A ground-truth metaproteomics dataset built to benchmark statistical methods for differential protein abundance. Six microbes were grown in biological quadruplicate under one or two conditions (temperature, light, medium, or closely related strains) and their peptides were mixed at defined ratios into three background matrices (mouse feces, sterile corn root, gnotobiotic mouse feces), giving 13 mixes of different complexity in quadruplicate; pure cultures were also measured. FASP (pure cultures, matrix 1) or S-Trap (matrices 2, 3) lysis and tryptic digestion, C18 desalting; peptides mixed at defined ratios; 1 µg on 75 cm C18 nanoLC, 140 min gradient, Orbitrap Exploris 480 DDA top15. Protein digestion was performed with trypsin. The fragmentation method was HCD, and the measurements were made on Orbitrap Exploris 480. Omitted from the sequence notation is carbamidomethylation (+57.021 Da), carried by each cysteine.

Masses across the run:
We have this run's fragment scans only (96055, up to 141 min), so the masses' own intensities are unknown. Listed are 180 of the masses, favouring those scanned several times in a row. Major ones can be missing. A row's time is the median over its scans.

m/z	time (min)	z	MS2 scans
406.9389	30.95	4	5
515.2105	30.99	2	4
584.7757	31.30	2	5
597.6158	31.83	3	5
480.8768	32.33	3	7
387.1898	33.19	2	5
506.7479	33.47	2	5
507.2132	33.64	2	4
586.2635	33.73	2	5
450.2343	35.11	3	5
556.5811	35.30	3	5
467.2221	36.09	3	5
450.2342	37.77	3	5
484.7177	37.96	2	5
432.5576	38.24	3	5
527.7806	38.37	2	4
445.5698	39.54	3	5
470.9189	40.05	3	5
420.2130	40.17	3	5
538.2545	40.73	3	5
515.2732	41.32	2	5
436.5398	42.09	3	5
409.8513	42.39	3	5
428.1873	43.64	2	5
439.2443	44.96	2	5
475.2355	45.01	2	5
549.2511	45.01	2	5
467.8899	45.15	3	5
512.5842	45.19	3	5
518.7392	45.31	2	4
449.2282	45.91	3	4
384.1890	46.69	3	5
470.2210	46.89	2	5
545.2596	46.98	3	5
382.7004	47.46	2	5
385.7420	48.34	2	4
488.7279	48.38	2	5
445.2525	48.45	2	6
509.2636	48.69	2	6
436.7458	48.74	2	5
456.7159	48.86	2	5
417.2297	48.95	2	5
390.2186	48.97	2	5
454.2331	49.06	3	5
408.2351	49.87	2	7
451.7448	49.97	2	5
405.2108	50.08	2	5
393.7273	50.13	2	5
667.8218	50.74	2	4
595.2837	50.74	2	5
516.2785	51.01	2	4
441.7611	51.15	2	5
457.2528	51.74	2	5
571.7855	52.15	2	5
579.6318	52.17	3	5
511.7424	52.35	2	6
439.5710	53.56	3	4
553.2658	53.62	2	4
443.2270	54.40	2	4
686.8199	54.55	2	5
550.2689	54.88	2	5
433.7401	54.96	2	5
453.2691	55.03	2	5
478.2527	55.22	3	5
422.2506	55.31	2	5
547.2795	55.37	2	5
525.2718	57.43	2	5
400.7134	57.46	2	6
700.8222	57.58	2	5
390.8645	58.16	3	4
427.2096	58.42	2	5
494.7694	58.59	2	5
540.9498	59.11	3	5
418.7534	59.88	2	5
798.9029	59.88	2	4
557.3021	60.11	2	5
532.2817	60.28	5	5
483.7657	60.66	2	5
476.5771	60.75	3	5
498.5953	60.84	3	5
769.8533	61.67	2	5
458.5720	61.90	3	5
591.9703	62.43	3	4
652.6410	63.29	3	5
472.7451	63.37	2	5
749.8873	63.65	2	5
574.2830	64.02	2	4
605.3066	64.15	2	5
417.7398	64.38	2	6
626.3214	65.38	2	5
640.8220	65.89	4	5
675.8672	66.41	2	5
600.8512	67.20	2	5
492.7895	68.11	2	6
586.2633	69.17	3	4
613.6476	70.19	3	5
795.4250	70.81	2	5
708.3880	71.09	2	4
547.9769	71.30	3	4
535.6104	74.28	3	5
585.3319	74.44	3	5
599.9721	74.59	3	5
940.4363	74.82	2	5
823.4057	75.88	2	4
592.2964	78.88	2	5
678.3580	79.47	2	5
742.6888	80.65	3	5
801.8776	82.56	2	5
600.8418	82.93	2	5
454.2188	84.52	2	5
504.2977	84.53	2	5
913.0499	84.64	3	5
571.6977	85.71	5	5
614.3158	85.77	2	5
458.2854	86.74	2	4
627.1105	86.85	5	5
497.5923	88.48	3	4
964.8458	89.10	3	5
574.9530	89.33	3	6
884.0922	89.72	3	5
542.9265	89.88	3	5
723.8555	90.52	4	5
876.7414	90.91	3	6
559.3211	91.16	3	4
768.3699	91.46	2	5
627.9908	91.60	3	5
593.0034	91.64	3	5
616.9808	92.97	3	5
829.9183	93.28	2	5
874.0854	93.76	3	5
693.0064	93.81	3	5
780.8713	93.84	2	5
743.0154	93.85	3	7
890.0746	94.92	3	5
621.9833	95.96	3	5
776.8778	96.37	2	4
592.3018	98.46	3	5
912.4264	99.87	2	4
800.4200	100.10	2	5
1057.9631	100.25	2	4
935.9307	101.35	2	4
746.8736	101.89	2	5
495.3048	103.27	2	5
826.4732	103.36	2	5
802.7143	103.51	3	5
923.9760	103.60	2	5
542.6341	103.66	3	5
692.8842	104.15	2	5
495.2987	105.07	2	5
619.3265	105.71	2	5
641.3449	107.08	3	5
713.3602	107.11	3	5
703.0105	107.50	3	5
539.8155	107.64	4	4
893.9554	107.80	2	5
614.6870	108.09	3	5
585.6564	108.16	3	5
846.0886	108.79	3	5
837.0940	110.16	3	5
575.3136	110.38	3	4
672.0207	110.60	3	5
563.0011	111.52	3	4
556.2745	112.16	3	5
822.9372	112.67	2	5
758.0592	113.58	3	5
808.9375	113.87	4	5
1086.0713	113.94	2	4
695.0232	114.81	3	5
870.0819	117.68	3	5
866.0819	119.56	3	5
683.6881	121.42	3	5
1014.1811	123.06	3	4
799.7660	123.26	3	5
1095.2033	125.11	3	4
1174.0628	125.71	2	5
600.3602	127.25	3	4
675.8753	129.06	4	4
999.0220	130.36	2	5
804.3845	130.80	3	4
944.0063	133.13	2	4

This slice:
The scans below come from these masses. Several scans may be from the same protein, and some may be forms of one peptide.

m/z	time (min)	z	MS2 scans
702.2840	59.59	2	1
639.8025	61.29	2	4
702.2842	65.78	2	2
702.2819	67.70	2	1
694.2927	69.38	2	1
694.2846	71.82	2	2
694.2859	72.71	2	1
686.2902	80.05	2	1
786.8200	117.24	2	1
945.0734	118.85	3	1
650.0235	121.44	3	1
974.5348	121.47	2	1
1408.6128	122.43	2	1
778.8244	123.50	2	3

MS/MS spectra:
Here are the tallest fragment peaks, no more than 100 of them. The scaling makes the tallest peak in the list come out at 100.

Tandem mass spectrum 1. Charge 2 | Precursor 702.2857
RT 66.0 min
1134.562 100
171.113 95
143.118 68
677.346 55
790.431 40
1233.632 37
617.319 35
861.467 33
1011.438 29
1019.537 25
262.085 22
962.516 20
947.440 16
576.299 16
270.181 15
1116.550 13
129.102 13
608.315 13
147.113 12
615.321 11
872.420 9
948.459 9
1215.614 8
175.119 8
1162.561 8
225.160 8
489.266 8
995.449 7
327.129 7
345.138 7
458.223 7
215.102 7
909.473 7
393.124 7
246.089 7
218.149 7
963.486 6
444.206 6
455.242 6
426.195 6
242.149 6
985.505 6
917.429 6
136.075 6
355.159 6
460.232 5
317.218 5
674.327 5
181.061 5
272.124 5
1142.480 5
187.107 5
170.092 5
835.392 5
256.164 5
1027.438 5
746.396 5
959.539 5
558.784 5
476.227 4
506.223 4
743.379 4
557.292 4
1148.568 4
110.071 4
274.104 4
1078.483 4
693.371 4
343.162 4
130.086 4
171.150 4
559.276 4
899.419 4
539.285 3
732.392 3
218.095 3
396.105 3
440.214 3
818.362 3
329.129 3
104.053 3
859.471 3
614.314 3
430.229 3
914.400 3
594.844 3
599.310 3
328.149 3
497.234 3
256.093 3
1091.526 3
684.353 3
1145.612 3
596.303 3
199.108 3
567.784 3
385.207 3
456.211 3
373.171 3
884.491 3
Peak identities:
175.119 y1 +R
460.232 y4 +PGM
1011.438 y9
506.223 y9^2
1142.480 y10 +M
262.085 b2 +NM[Oxidation]
393.124 b3 +M
947.440 y9-CH4SO
1078.483 y10-CH4SO
329.129 b3-CH4SO
104.053 M immonium
136.075 Y immonium
Proposed peptide: NM[Oxidation]MPSGM[Oxidation]YPGMR
P(correct): 0.55
Also possible: NM[Oxidation]MPSGMYPGM[Oxidation]R, 0.35
Probable second peptide in the scan: AAIYLEQPGANTR, 2+, precursor 702.37. Ions: b3 256.164, y6 615.321, y7 743.379, y8 872.420, y9 985.505, y10 1148.568

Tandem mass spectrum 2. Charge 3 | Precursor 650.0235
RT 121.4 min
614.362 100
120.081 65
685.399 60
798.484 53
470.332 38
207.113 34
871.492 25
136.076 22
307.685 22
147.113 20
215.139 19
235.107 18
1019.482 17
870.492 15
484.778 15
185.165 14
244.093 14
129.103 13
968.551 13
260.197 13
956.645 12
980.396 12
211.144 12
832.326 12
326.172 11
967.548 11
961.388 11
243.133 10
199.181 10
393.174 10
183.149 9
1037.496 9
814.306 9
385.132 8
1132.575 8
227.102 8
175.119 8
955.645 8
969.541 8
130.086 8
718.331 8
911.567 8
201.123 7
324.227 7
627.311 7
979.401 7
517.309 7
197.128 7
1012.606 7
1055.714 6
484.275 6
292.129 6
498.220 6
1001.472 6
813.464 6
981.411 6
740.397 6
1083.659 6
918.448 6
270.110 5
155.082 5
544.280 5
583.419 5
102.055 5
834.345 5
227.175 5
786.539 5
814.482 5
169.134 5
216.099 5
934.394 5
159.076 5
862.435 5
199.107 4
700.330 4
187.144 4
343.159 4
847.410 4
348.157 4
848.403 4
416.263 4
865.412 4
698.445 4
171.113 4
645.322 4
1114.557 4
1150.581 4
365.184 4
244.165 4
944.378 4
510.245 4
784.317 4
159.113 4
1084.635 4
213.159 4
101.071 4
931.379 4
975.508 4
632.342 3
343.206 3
Peak identities:
175.119 y1 +R
416.263 y3 +LQ
517.309 y4 +T
614.362 y5 +P
307.685 y5^2
685.399 y6 +A
343.206 y6^2
798.484 y7 +L
911.567 y8 +I
1012.606 y9 +T
1083.659 y10 +A
235.107 b2 +AY
292.129 b3 +G
393.174 b4 +T
718.331 b7 +PEV
865.412 b8 +F
1037.496 b10 +AT
1150.581 b11 +I
700.330 b7-H2O
847.410 b8-H2O
918.448 b9-H2O
1019.482 b10-H2O
1132.575 b11-H2O
207.113 a2
365.184 a4
159.076 internal-GT
171.113 internal-TP-CO
187.144 internal-TI-CO
197.128 internal-TI-H2O
199.107 internal-TP
199.181 internal-IL-CO
215.139 internal-TI
227.102 internal-PE
227.175 internal-IL
326.172 internal-PEV
544.280 internal-PEVFA
645.322 internal-PEVFAT
101.071 Q immonium
102.055 E immonium
120.081 F immonium
136.076 Y immonium
Proposed peptide: AYGTPEVFATILAPTLQR
P(correct): 0.99

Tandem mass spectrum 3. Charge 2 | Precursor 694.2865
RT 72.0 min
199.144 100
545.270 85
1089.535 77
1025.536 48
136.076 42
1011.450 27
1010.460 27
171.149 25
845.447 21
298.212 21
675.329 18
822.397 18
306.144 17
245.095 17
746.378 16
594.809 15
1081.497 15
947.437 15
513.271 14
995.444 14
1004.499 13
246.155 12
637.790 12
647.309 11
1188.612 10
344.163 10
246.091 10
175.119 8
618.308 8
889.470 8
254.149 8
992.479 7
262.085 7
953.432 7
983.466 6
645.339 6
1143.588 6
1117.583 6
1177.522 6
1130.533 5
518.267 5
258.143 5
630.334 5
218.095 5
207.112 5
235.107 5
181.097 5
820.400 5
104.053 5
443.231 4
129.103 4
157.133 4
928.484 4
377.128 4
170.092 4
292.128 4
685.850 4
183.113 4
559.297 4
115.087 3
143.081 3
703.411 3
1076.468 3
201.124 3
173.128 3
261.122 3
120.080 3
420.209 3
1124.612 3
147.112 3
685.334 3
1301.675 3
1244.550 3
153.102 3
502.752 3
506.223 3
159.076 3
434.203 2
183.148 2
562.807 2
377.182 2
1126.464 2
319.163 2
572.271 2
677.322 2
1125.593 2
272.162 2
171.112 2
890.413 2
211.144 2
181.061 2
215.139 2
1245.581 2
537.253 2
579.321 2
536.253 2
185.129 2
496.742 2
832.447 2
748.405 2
Peak identities:
175.119 y1 +R
506.223 y9^2
246.091 b2 +NM
377.128 b3 +M
947.437 y9-CH4SO
218.095 a2
104.053 M immonium
136.076 Y immonium
Proposed peptide: NMMPSGM[Oxidation]YPGMR
P(correct): 0.65
Also possible: NMMPSGMYPGM[Oxidation]R, 0.25
Probable second peptide in the scan: AAYAGMFGPTTGDK, 2+, precursor 693.82. Ions: b2 143.081, y1 147.112, b3 306.144, y3 319.163, b4 377.182, y4 420.209, b5 434.203, y6 618.308, y7 675.329, y8 822.397, y10 1010.460, y11 1081.497

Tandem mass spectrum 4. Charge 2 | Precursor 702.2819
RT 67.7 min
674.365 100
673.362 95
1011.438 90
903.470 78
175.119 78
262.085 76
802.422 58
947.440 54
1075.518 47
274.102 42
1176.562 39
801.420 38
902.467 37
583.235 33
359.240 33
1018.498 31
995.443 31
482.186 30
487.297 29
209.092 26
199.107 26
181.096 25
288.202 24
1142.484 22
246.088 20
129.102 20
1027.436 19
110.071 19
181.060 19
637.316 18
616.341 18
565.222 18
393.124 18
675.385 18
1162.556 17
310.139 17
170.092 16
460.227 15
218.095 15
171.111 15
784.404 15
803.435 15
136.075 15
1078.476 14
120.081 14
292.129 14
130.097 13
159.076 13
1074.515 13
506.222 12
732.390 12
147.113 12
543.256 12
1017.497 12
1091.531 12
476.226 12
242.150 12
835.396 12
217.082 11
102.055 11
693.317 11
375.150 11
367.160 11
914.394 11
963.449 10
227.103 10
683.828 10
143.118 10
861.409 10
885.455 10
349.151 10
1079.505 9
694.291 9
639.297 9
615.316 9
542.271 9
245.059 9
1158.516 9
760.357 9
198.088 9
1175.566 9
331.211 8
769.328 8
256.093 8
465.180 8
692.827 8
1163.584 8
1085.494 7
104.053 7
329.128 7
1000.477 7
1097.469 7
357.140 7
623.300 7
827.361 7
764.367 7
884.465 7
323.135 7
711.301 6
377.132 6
Peak identities:
175.119 y1 +R
460.227 y4 +PGM
623.300 y5 +Y
827.361 y7 +GM[Oxidation]
914.394 y8 +S
1011.438 y9 +P
506.222 y9^2
1142.484 y10 +M
262.085 b2 +NM[Oxidation]
393.124 b3 +M
947.440 y9-CH4SO
1078.476 y10-CH4SO
198.088 b2-CH4SO
245.059 b2-NH3
329.128 b3-CH4SO
104.053 M immonium
136.075 Y immonium
Proposed peptide: NM[Oxidation]MPSGM[Oxidation]YPGMR
P(correct): 0.85
Also possible: NM[Oxidation]MPSGMYPGM[Oxidation]R, 0.10

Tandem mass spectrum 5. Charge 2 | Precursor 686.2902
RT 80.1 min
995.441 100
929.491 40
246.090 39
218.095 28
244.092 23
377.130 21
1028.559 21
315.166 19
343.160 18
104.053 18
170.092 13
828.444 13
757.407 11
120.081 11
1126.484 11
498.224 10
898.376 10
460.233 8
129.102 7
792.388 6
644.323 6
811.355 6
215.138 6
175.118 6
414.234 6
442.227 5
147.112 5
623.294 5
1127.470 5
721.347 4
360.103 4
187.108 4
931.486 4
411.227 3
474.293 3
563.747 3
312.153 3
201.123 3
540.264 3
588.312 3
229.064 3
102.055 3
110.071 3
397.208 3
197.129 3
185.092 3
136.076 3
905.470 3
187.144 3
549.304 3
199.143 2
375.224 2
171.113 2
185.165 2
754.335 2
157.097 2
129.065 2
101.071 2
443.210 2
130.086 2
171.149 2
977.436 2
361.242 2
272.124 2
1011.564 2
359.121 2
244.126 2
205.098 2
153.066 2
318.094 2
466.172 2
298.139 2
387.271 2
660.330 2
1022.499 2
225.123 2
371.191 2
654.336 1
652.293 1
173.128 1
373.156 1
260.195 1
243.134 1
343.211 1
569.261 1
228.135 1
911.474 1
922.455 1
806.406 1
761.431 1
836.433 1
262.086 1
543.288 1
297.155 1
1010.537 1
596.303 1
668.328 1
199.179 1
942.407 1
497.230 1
Compared with scan 4, this peptide measures about 31.98 Da lighter. The peaks in common include that scan's y1, y4 and y5.
Peak identities:
175.118 y1 +R
460.233 y4 +PGM
623.294 y5 +Y
754.335 y6 +M
811.355 y7 +G
995.441 y9 +PS
498.224 y9^2
1126.484 y10 +M
563.747 y10^2
246.090 b2 +NM
377.130 b3 +M
443.210 y4-NH3
977.436 y9-H2O
229.064 b2-NH3
359.121 b3-H2O
360.103 b3-NH3
218.095 a2
157.097 internal-PS-CO
185.092 internal-PS
104.053 M immonium
136.076 Y immonium
Proposed peptide: NMMPSGMYPGMR
P(correct): 0.99

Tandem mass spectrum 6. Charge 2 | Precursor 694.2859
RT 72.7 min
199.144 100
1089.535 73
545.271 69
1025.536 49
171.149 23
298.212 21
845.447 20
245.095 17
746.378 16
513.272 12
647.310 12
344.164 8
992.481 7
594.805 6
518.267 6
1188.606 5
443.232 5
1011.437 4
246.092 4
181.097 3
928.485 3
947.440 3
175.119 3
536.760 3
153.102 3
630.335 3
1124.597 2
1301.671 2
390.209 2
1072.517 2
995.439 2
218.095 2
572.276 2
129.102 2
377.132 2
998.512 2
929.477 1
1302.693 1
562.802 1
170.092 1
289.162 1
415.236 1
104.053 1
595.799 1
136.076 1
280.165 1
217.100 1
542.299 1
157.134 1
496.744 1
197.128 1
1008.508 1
Against scan 4, the neutral mass is about 15.99 Da lighter. The peaks in common include scan 4's y1 and y9. Shifted by that mass: that scan's b2 to 246.092, b3 to 377.132.
Peak identities:
175.119 y1 +R
1011.437 y9
246.092 b2 +NM
377.132 b3 +M
947.440 y9-CH4SO
218.095 a2
104.053 M immonium
136.076 Y immonium
Proposed peptide: NMMPSGM[Oxidation]YPGMR
P(correct): 0.70
Also possible: NMMPSGMYPGM[Oxidation]R, 0.20

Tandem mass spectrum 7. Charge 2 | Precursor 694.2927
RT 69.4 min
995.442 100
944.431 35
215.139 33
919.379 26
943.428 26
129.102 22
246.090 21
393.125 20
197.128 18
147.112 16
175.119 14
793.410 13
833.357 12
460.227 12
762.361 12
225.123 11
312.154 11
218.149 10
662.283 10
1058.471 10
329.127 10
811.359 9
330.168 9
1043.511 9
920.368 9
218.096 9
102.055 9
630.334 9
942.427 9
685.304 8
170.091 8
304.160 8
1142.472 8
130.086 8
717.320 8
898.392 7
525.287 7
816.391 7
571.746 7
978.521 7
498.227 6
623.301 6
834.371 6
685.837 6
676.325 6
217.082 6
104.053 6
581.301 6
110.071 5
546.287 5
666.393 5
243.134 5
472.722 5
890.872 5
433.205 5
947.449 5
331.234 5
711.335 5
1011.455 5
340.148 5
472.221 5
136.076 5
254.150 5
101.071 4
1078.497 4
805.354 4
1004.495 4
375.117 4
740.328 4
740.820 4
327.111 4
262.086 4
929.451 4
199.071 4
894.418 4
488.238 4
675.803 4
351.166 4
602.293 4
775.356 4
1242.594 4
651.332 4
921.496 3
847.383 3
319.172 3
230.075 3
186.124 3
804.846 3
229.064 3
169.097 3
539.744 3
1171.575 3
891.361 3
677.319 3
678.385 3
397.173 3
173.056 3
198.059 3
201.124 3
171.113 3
Against scan 4, this peptide measures about 15.98 Da lighter. The peaks in common include that scan's b3, y1, y5 and y10. Shifted by that mass, divided by the ion's charge: that scan's y9 to 995.442, y9^2 to 498.227.
Peak identities:
175.119 y1 +R
623.301 y5
811.359 y7 +GM
898.392 y8 +S
995.442 y9 +P
498.227 y9^2
1142.472 y10 +M[Oxidation]
571.746 y10^2
246.090 b2 +NM
393.125 b3 +M[Oxidation]
539.744 y10-CH4SO^2
229.064 b2-NH3
329.127 b3-CH4SO
375.117 b3-H2O
218.096 a2
662.283 parent-CH4SO^2
104.053 M immonium
136.076 Y immonium
Proposed peptide: NMM[Oxidation]PSGMYPGMR
P(correct): 0.90
Probable second peptide in the scan: ESLLPAGGPEDGSR, 2+, precursor 692.84. Ions: b2 217.082, y3 319.172, b3 330.168, y7 717.320, y10 942.427

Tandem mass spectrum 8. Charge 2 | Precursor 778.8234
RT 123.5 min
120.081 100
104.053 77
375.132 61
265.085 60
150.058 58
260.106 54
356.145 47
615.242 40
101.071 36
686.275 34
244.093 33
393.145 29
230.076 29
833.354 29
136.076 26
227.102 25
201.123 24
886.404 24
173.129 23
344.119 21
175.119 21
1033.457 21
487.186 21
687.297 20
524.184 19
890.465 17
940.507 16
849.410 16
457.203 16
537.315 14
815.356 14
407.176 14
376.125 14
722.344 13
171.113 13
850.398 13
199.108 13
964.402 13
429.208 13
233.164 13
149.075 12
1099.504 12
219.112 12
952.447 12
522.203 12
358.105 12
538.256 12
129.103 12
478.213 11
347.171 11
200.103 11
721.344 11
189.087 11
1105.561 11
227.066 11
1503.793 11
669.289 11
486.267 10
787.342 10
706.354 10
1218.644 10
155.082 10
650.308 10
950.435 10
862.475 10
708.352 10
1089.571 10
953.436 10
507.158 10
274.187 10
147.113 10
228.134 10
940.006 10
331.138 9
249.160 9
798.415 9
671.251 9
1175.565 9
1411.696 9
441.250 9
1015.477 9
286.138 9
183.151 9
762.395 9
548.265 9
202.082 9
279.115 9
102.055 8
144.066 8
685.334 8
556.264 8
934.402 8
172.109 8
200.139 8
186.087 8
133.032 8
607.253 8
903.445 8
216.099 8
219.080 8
Peak identities:
150.058 y1 +M
265.085 y2 +D
393.145 y3 +Q
524.184 y4 +M
671.251 y5 +F
201.123 b2 +VT
556.264 b5 +PEE
687.297 b6 +M
815.356 b7 +Q
886.404 b8 +A
1033.457 b9 +F
375.132 y3-H2O
507.158 y4-NH3
538.256 b5-H2O
669.289 b6-H2O
173.129 a2
347.171 internal-QAF
356.145 internal-PEE
407.176 internal-FMQ
478.213 internal-MQAF
487.186 internal-PEEM
522.203 internal-FMQD
615.242 internal-PEEMQ
101.071 Q immonium
102.055 E immonium
104.053 M immonium
120.081 F immonium
Proposed peptide: VTPEEMQAFMQDM
P(correct): 0.99

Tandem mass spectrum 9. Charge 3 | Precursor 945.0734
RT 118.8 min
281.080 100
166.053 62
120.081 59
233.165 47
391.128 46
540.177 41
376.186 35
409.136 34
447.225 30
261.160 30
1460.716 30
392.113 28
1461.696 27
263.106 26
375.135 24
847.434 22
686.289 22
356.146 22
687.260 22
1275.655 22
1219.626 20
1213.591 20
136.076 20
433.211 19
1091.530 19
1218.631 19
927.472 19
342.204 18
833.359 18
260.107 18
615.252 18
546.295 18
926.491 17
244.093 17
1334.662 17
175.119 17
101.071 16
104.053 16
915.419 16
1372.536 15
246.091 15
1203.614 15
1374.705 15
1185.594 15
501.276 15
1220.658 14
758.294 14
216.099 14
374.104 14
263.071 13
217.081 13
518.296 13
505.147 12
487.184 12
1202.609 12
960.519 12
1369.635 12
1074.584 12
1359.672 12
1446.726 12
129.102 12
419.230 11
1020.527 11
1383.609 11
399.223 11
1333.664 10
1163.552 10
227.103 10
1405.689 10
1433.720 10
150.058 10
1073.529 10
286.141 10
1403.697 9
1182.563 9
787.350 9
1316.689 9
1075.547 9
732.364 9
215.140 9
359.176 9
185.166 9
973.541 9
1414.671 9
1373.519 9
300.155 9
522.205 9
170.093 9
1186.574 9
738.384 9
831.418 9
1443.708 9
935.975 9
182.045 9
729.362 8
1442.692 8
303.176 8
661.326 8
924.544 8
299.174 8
Peak identities:
166.053 y1 +M[Oxidation]
281.080 y2 +D
409.136 y3 +Q
540.177 y4 +M
687.260 y5 +F
758.294 y6 +A
1372.536 y11
261.160 b2 +IF
376.186 b3 +D
447.225 b4 +A
546.295 b5 +V
661.326 b6 +D
732.364 b7 +A
1359.672 b13
1460.716 b14 +T
217.081 y2-CH4SO
263.071 y2-H2O
391.128 y3-H2O
392.113 y3-NH3
1442.692 b14-H2O
1443.708 b14-NH3
233.165 a2
419.230 a4
286.141 internal-DAV
356.146 internal-PEE
375.135 internal-MQD
433.211 internal-FDAV
522.205 internal-FMQD
615.252 internal-PEEMQ
686.289 internal-PEEMQA
101.071 Q immonium
104.053 M immonium
120.081 F immonium
Proposed peptide: IFDAVDANNDGKVTPEEMQAFMQDM[Oxidation] as its M+1 isotope
P(correct): 0.60
Also possible: IFDAVDANNDGKVTPEEMQ[Deamidated]AFMQDM[Oxidation], 0.30; IFDAVDANN[Deamidated]DGKVTPEEMQAFMQDM[Oxidation], 0.05; IFDAVDAN[Deamidated]NDGKVTPEEMQAFMQDM[Oxidation], 0.05

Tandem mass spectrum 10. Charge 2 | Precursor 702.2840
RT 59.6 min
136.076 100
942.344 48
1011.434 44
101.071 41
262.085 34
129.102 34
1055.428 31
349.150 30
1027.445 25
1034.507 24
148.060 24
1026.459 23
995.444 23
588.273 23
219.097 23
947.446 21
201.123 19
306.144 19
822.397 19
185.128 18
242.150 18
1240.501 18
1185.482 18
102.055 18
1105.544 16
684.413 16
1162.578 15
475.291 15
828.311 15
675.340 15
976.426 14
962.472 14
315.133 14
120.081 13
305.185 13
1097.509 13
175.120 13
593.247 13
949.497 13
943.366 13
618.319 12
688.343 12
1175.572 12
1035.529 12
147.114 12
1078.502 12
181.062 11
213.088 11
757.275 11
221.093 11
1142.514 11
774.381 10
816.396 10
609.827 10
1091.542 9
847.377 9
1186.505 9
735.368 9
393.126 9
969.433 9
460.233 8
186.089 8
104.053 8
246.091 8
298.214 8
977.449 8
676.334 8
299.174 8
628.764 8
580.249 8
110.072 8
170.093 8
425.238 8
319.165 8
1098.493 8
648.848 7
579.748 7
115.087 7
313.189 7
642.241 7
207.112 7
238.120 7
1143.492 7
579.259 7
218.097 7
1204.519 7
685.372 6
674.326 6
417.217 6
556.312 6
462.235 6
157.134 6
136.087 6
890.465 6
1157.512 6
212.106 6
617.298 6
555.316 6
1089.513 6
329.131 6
Same precursor as scan 4, but 8 min earlier. A modification may sit on another residue here, which would move the fragments between the two sites. Recurring here: scan 4's b3, y1, y4 and y9.
Peak identities:
175.120 y1 +R
460.233 y4 +PGM
1011.434 y9
579.748 y10^2 +M[Oxidation]
246.091 b2 +NM
393.126 b3 +M[Oxidation]
947.446 y9-CH4SO
218.097 a2
104.053 M immonium
136.076 Y immonium
580.249 y10^2 isotope
Proposed peptide: NMM[Oxidation]PSGM[Oxidation]YPGMR
P(correct): 0.80
Also possible: NM[Oxidation]MPSGM[Oxidation]YPGMR, 0.10
Probable second peptide in the scan: LAIAGELTEDSRK, 2+, precursor 701.89. Ions: y1 147.114, b2 185.128, b3 298.214, b6 555.316, y6 735.368, y9 1034.507, y10 1105.544

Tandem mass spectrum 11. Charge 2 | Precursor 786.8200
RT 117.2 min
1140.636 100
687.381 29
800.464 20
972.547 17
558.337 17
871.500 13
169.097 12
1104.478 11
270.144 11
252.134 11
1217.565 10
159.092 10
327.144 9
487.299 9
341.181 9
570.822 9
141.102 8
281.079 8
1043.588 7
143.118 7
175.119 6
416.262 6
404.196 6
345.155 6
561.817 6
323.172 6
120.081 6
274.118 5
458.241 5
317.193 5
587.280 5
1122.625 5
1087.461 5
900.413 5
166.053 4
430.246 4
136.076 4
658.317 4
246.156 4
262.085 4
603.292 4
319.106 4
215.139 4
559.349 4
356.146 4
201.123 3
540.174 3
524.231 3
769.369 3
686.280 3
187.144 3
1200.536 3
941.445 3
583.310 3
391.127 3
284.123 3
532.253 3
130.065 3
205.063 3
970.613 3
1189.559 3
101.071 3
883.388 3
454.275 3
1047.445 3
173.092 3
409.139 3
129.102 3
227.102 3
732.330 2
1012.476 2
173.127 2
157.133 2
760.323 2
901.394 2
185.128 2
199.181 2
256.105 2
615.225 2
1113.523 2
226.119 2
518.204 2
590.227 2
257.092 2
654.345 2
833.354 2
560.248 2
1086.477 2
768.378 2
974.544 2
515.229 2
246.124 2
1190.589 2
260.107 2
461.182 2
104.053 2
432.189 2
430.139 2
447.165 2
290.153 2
Against scan 8, this peptide measures about 15.99 Da heavier. The peaks in common include that scan's b2. Moved by the same mass: that scan's y1 to 166.053, y2 to 281.079, y3 to 409.139, y4 to 540.174.
Peak identities:
166.053 y1 +M[Oxidation]
281.079 y2 +D
409.139 y3 +Q
540.174 y4 +M
201.123 b2 +VT
391.127 y3-H2O
173.127 a2
101.071 Q immonium
104.053 M immonium
120.081 F immonium
Proposed peptide: VTPEEMQAFMQDM[Oxidation]
P(correct): 0.90
Probable second peptide in the scan: WSAIEAQNM[Oxidation]GIPATAIEAAVAAR, 3+, precursor 786.40. Ions: y1 175.119, y2 246.156, b2 274.118, y3 317.193, b3 345.155, y4 416.262, b4 458.241, y5 487.299, y6 558.337, b5 587.280, b6 658.317, y7 687.381, y8 800.464, y9 871.500, y10 972.547, y11 1043.588, b10 1104.478, y12 1140.636, b11 1217.565

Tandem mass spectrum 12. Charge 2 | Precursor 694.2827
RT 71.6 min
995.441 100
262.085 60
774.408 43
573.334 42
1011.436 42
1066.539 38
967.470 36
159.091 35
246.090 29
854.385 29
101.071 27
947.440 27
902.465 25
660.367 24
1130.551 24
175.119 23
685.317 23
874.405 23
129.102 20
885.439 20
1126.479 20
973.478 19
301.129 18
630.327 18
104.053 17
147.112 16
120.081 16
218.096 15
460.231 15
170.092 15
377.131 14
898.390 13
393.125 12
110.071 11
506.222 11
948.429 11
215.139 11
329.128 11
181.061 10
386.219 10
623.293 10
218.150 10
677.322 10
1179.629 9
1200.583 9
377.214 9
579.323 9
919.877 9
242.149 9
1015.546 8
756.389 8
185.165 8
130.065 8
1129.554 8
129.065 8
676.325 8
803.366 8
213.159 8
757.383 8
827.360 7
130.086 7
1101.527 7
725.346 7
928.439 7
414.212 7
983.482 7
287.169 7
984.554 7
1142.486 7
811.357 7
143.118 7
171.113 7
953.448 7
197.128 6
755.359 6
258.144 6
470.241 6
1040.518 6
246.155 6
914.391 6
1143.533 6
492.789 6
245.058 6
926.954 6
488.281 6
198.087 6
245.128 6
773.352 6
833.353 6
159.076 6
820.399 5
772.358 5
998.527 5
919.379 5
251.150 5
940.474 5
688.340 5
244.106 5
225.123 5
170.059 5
The same precursor as scan 7, but 2 min later. A modification may sit on another residue here, which would move the fragments between the two sites. Recurring here: that scan's b3, y1, y5, y7, y8 and y9.
Peak identities:
175.119 y1 +R
460.231 y4 +PGM
623.293 y5 +Y
811.357 y7 +GM
898.390 y8 +S
995.441 y9 +P
1126.479 y10 +M
262.085 b2 +NM[Oxidation]
393.125 b3 +M
198.087 b2-CH4SO
245.058 b2-NH3
329.128 b3-CH4SO
104.053 M immonium
Proposed peptide: NM[Oxidation]MPSGMYPGMR
P(correct): 0.95
Probable second peptide in the scan: WGGLVADHDAFAK, 2+, precursor 693.84. Ions: y1 147.112, y2 218.150, b2 244.106, b3 301.129, b4 414.212, y6 688.340, y7 803.366, y8 874.405, y9 973.478

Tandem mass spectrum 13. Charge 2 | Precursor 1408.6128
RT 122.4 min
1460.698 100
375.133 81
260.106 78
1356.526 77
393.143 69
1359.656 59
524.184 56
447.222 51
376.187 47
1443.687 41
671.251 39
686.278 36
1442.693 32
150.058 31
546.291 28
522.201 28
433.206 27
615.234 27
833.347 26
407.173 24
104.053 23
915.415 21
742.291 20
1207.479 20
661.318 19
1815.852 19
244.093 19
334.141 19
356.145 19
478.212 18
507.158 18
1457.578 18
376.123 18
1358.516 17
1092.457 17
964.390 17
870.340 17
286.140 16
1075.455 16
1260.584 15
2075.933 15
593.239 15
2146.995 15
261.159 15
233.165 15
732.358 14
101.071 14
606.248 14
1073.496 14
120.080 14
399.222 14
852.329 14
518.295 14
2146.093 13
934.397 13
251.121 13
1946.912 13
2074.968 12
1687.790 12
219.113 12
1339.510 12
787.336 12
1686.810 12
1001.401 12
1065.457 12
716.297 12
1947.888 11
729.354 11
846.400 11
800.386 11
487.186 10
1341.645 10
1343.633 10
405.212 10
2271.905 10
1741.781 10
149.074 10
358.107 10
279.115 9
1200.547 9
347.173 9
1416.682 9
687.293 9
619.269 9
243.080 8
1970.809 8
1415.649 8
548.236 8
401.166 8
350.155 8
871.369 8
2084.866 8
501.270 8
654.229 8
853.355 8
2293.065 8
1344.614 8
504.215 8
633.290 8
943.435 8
Against scan 8, the neutral mass is about 1259.58 Da heavier. Shared peaks include scan 8's y1, y3, y4 and y5. Moved by the same mass: that scan's b2 to 1460.698 (b14 here), b5 to 1815.852 (b17 here), b7 to 2074.968 (b19 here), b9 to 2293.065 (b21 here).
Peak identities:
150.058 y1 +M
393.143 y3 +QD
524.184 y4 +M
671.251 y5 +F
742.291 y6 +A
870.340 y7 +Q
1001.401 y8 +M
1356.526 y11 +PEE
1457.578 y12 +T
1741.781 y15 +GKV
871.369 y15^2
1970.809 y17 +ND
2084.866 y18 +N
261.159 b2 +IF
376.187 b3 +D
447.222 b4 +A
546.291 b5 +V
661.318 b6 +D
732.358 b7 +A
846.400 b8 +N
1075.455 b10 +ND
1260.584 b12 +GK
1359.656 b13 +V
1460.698 b14 +T
1686.810 b16 +PE
1815.852 b17 +E
2074.968 b19 +MQ
1073.496 b20^2 +A
2293.065 b21 +F
375.133 y3-H2O
376.123 y3-NH3
507.158 y4-NH3
654.229 y5-NH3
852.329 y7-H2O
1339.510 y11-NH3
1341.645 b13-H2O
1442.693 b14-H2O
1443.687 b14-NH3
233.165 a2
518.295 a5
219.113 internal-AF
244.093 internal-QD
251.121 internal-FM-CO
260.106 internal-MQ
279.115 internal-FM
286.140 internal-DAV
334.141 internal-FDA
347.173 internal-QAF
350.155 internal-AFM
356.145 internal-PEE
401.166 internal-DAVD
407.173 internal-FMQ
433.206 internal-FDAV
478.212 internal-MQAF
487.186 internal-PEEM
522.201 internal-FMQD
686.278 internal-PEEMQA
101.071 Q immonium
104.053 M immonium
120.080 F immonium
Proposed peptide: IFDAVDANNDGKVTPEEMQAFMQDM
P(correct): 0.99

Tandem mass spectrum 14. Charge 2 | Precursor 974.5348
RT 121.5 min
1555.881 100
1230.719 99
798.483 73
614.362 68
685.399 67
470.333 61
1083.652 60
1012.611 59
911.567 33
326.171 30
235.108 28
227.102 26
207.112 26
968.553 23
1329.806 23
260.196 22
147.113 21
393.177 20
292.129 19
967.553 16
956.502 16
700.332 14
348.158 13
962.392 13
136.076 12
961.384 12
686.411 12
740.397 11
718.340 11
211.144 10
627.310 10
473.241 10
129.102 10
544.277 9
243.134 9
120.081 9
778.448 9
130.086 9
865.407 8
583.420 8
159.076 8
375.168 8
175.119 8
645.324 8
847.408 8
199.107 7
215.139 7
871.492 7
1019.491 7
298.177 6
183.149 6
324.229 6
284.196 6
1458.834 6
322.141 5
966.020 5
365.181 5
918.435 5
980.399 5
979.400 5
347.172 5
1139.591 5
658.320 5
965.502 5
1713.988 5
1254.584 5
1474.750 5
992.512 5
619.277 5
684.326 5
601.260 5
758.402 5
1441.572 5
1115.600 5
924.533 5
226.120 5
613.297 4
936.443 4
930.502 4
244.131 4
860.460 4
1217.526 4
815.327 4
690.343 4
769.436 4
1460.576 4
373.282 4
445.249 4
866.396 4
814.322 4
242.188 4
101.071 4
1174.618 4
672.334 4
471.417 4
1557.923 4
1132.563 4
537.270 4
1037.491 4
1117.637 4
Same neutral mass as scan 2, in a different charge state and at about the same time. Shared peaks include that scan's b10, y1, y5, y6, y7, y8, y9 and y10.
Peak identities:
175.119 y1 +R
614.362 y5
685.399 y6 +A
798.483 y7 +L
911.567 y8 +I
1012.611 y9 +T
1083.652 y10 +A
1230.719 y11 +F
1458.834 y13 +EV
1555.881 y14 +P
778.448 y14^2
235.108 b2 +AY
292.129 b3 +G
393.177 b4 +T
619.277 b6 +PE
718.340 b7 +V
865.407 b8 +F
936.443 b9 +A
1037.491 b10 +T
769.436 y14-H2O^2
930.502 y17-NH3^2
375.168 b4-H2O
601.260 b6-H2O
700.332 b7-H2O
918.435 b9-H2O
1019.491 b10-H2O
1132.563 b11-H2O
207.112 a2
365.181 a4
690.343 a7
966.020 parent-NH3^2
159.076 internal-GT
199.107 internal-TP
215.139 internal-TI
227.102 internal-PE
322.141 internal-YGT
326.171 internal-PEV
473.241 internal-PEVF
544.277 internal-PEVFA
645.324 internal-PEVFAT
101.071 Q immonium
120.081 F immonium
136.076 Y immonium
Proposed peptide: AYGTPEVFATILAPTLQR
P(correct): 0.99

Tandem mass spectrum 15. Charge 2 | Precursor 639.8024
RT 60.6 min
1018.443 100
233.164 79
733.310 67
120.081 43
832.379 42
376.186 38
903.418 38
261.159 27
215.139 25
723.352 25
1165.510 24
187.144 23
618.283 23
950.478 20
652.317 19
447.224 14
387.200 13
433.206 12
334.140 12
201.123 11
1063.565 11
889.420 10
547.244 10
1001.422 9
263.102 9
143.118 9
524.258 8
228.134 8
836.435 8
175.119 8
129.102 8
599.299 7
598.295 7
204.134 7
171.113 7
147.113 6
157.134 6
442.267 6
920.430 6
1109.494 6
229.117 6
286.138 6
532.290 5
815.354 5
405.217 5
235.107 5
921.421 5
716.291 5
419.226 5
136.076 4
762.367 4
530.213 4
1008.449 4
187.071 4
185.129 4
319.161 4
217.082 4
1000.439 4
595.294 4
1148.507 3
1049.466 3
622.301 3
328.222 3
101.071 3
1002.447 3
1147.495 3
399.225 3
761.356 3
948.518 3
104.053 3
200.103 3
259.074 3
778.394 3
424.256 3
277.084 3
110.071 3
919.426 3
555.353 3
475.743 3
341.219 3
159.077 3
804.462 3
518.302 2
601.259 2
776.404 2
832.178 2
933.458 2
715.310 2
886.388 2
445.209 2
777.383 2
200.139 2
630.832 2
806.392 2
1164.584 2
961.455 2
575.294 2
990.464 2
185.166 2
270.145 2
Compared with scan 13, this peptide measures about 1537.62 Da lighter. Shared peaks include that scan's b2, b3 and b4. Moved by the same mass: that scan's y18 to 547.244 (y5 here).
Peak identities:
147.113 y1 +K
204.134 y2 +G
319.161 y3 +D
433.206 y4 +N
547.244 y5 +N
618.283 y6 +A
733.310 y7 +D
832.379 y8 +V
903.418 y9 +A
1018.443 y10 +D
1165.510 y11 +F
261.159 b2 +IF
376.186 b3 +D
447.224 b4 +A
129.102 y1-H2O
601.259 y6-NH3
716.291 y7-NH3
815.354 y8-NH3
886.388 y9-NH3
1000.439 y10-H2O
1001.422 y10-NH3
1147.495 y11-H2O
233.164 a2
419.226 a4
143.118 internal-AV-CO
159.077 internal-DA-CO
171.113 internal-AV
187.071 internal-DA
235.107 internal-FD-CO
263.102 internal-FD
286.138 internal-DAV
334.140 internal-FDA
120.081 F immonium
1148.507 y11-H2O isotope
Proposed peptide: IFDAVDANNDGK
P(correct): 0.99

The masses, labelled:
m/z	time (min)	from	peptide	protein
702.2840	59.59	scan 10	NMM[Oxidation]PSGM[Oxidation]YPGMR (site uncertain)	EF-hand domain-containing protein (Q1MH03)
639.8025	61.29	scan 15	IFDAVDANNDGK	EF-hand domain-containing protein (Q1MH03)
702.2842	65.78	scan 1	NM[Oxidation]MPSGM[Oxidation]YPGMR (site uncertain)	EF-hand domain-containing protein (Q1MH03)
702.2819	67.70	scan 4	NM[Oxidation]MPSGM[Oxidation]YPGMR (site uncertain)	EF-hand domain-containing protein (Q1MH03)
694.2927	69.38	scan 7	NMM[Oxidation]PSGMYPGMR	EF-hand domain-containing protein (Q1MH03)
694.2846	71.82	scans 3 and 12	NM[Oxidation]MPSGMYPGMR	EF-hand domain-containing protein (Q1MH03)
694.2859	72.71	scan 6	NMMPSGM[Oxidation]YPGMR (site uncertain)	EF-hand domain-containing protein (Q1MH03)
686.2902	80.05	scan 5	NMMPSGMYPGMR	EF-hand domain-containing protein (Q1MH03)
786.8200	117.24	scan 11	VTPEEMQAFMQDM[Oxidation]	EF-hand domain-containing protein (Q1MH03)
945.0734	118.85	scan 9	IFDAVDANNDGKVTPEEMQAFMQDM[Oxidation] as its M+1 isotope (uncertain)	EF-hand domain-containing protein (Q1MH03)
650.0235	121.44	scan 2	AYGTPEVFATILAPTLQR	TetR family transcriptional regulator (Q1MJY6)
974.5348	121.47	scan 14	AYGTPEVFATILAPTLQR	TetR family transcriptional regulator (Q1MJY6)
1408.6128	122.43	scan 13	IFDAVDANNDGKVTPEEMQAFMQDM	EF-hand domain-containing protein (Q1MH03)
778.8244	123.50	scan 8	VTPEEMQAFMQDM	EF-hand domain-containing protein (Q1MH03)

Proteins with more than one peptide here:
- Scans 1, 3, 4, 5, 6, 7, 8, 9, 10, 11, 12, 13 and 15: 4 peptides of EF-hand domain-containing protein (RL2272, Q1MH03, Rhizobium johnstonii). These scans cover residues 80-91 and 128-152 of its 152 residues.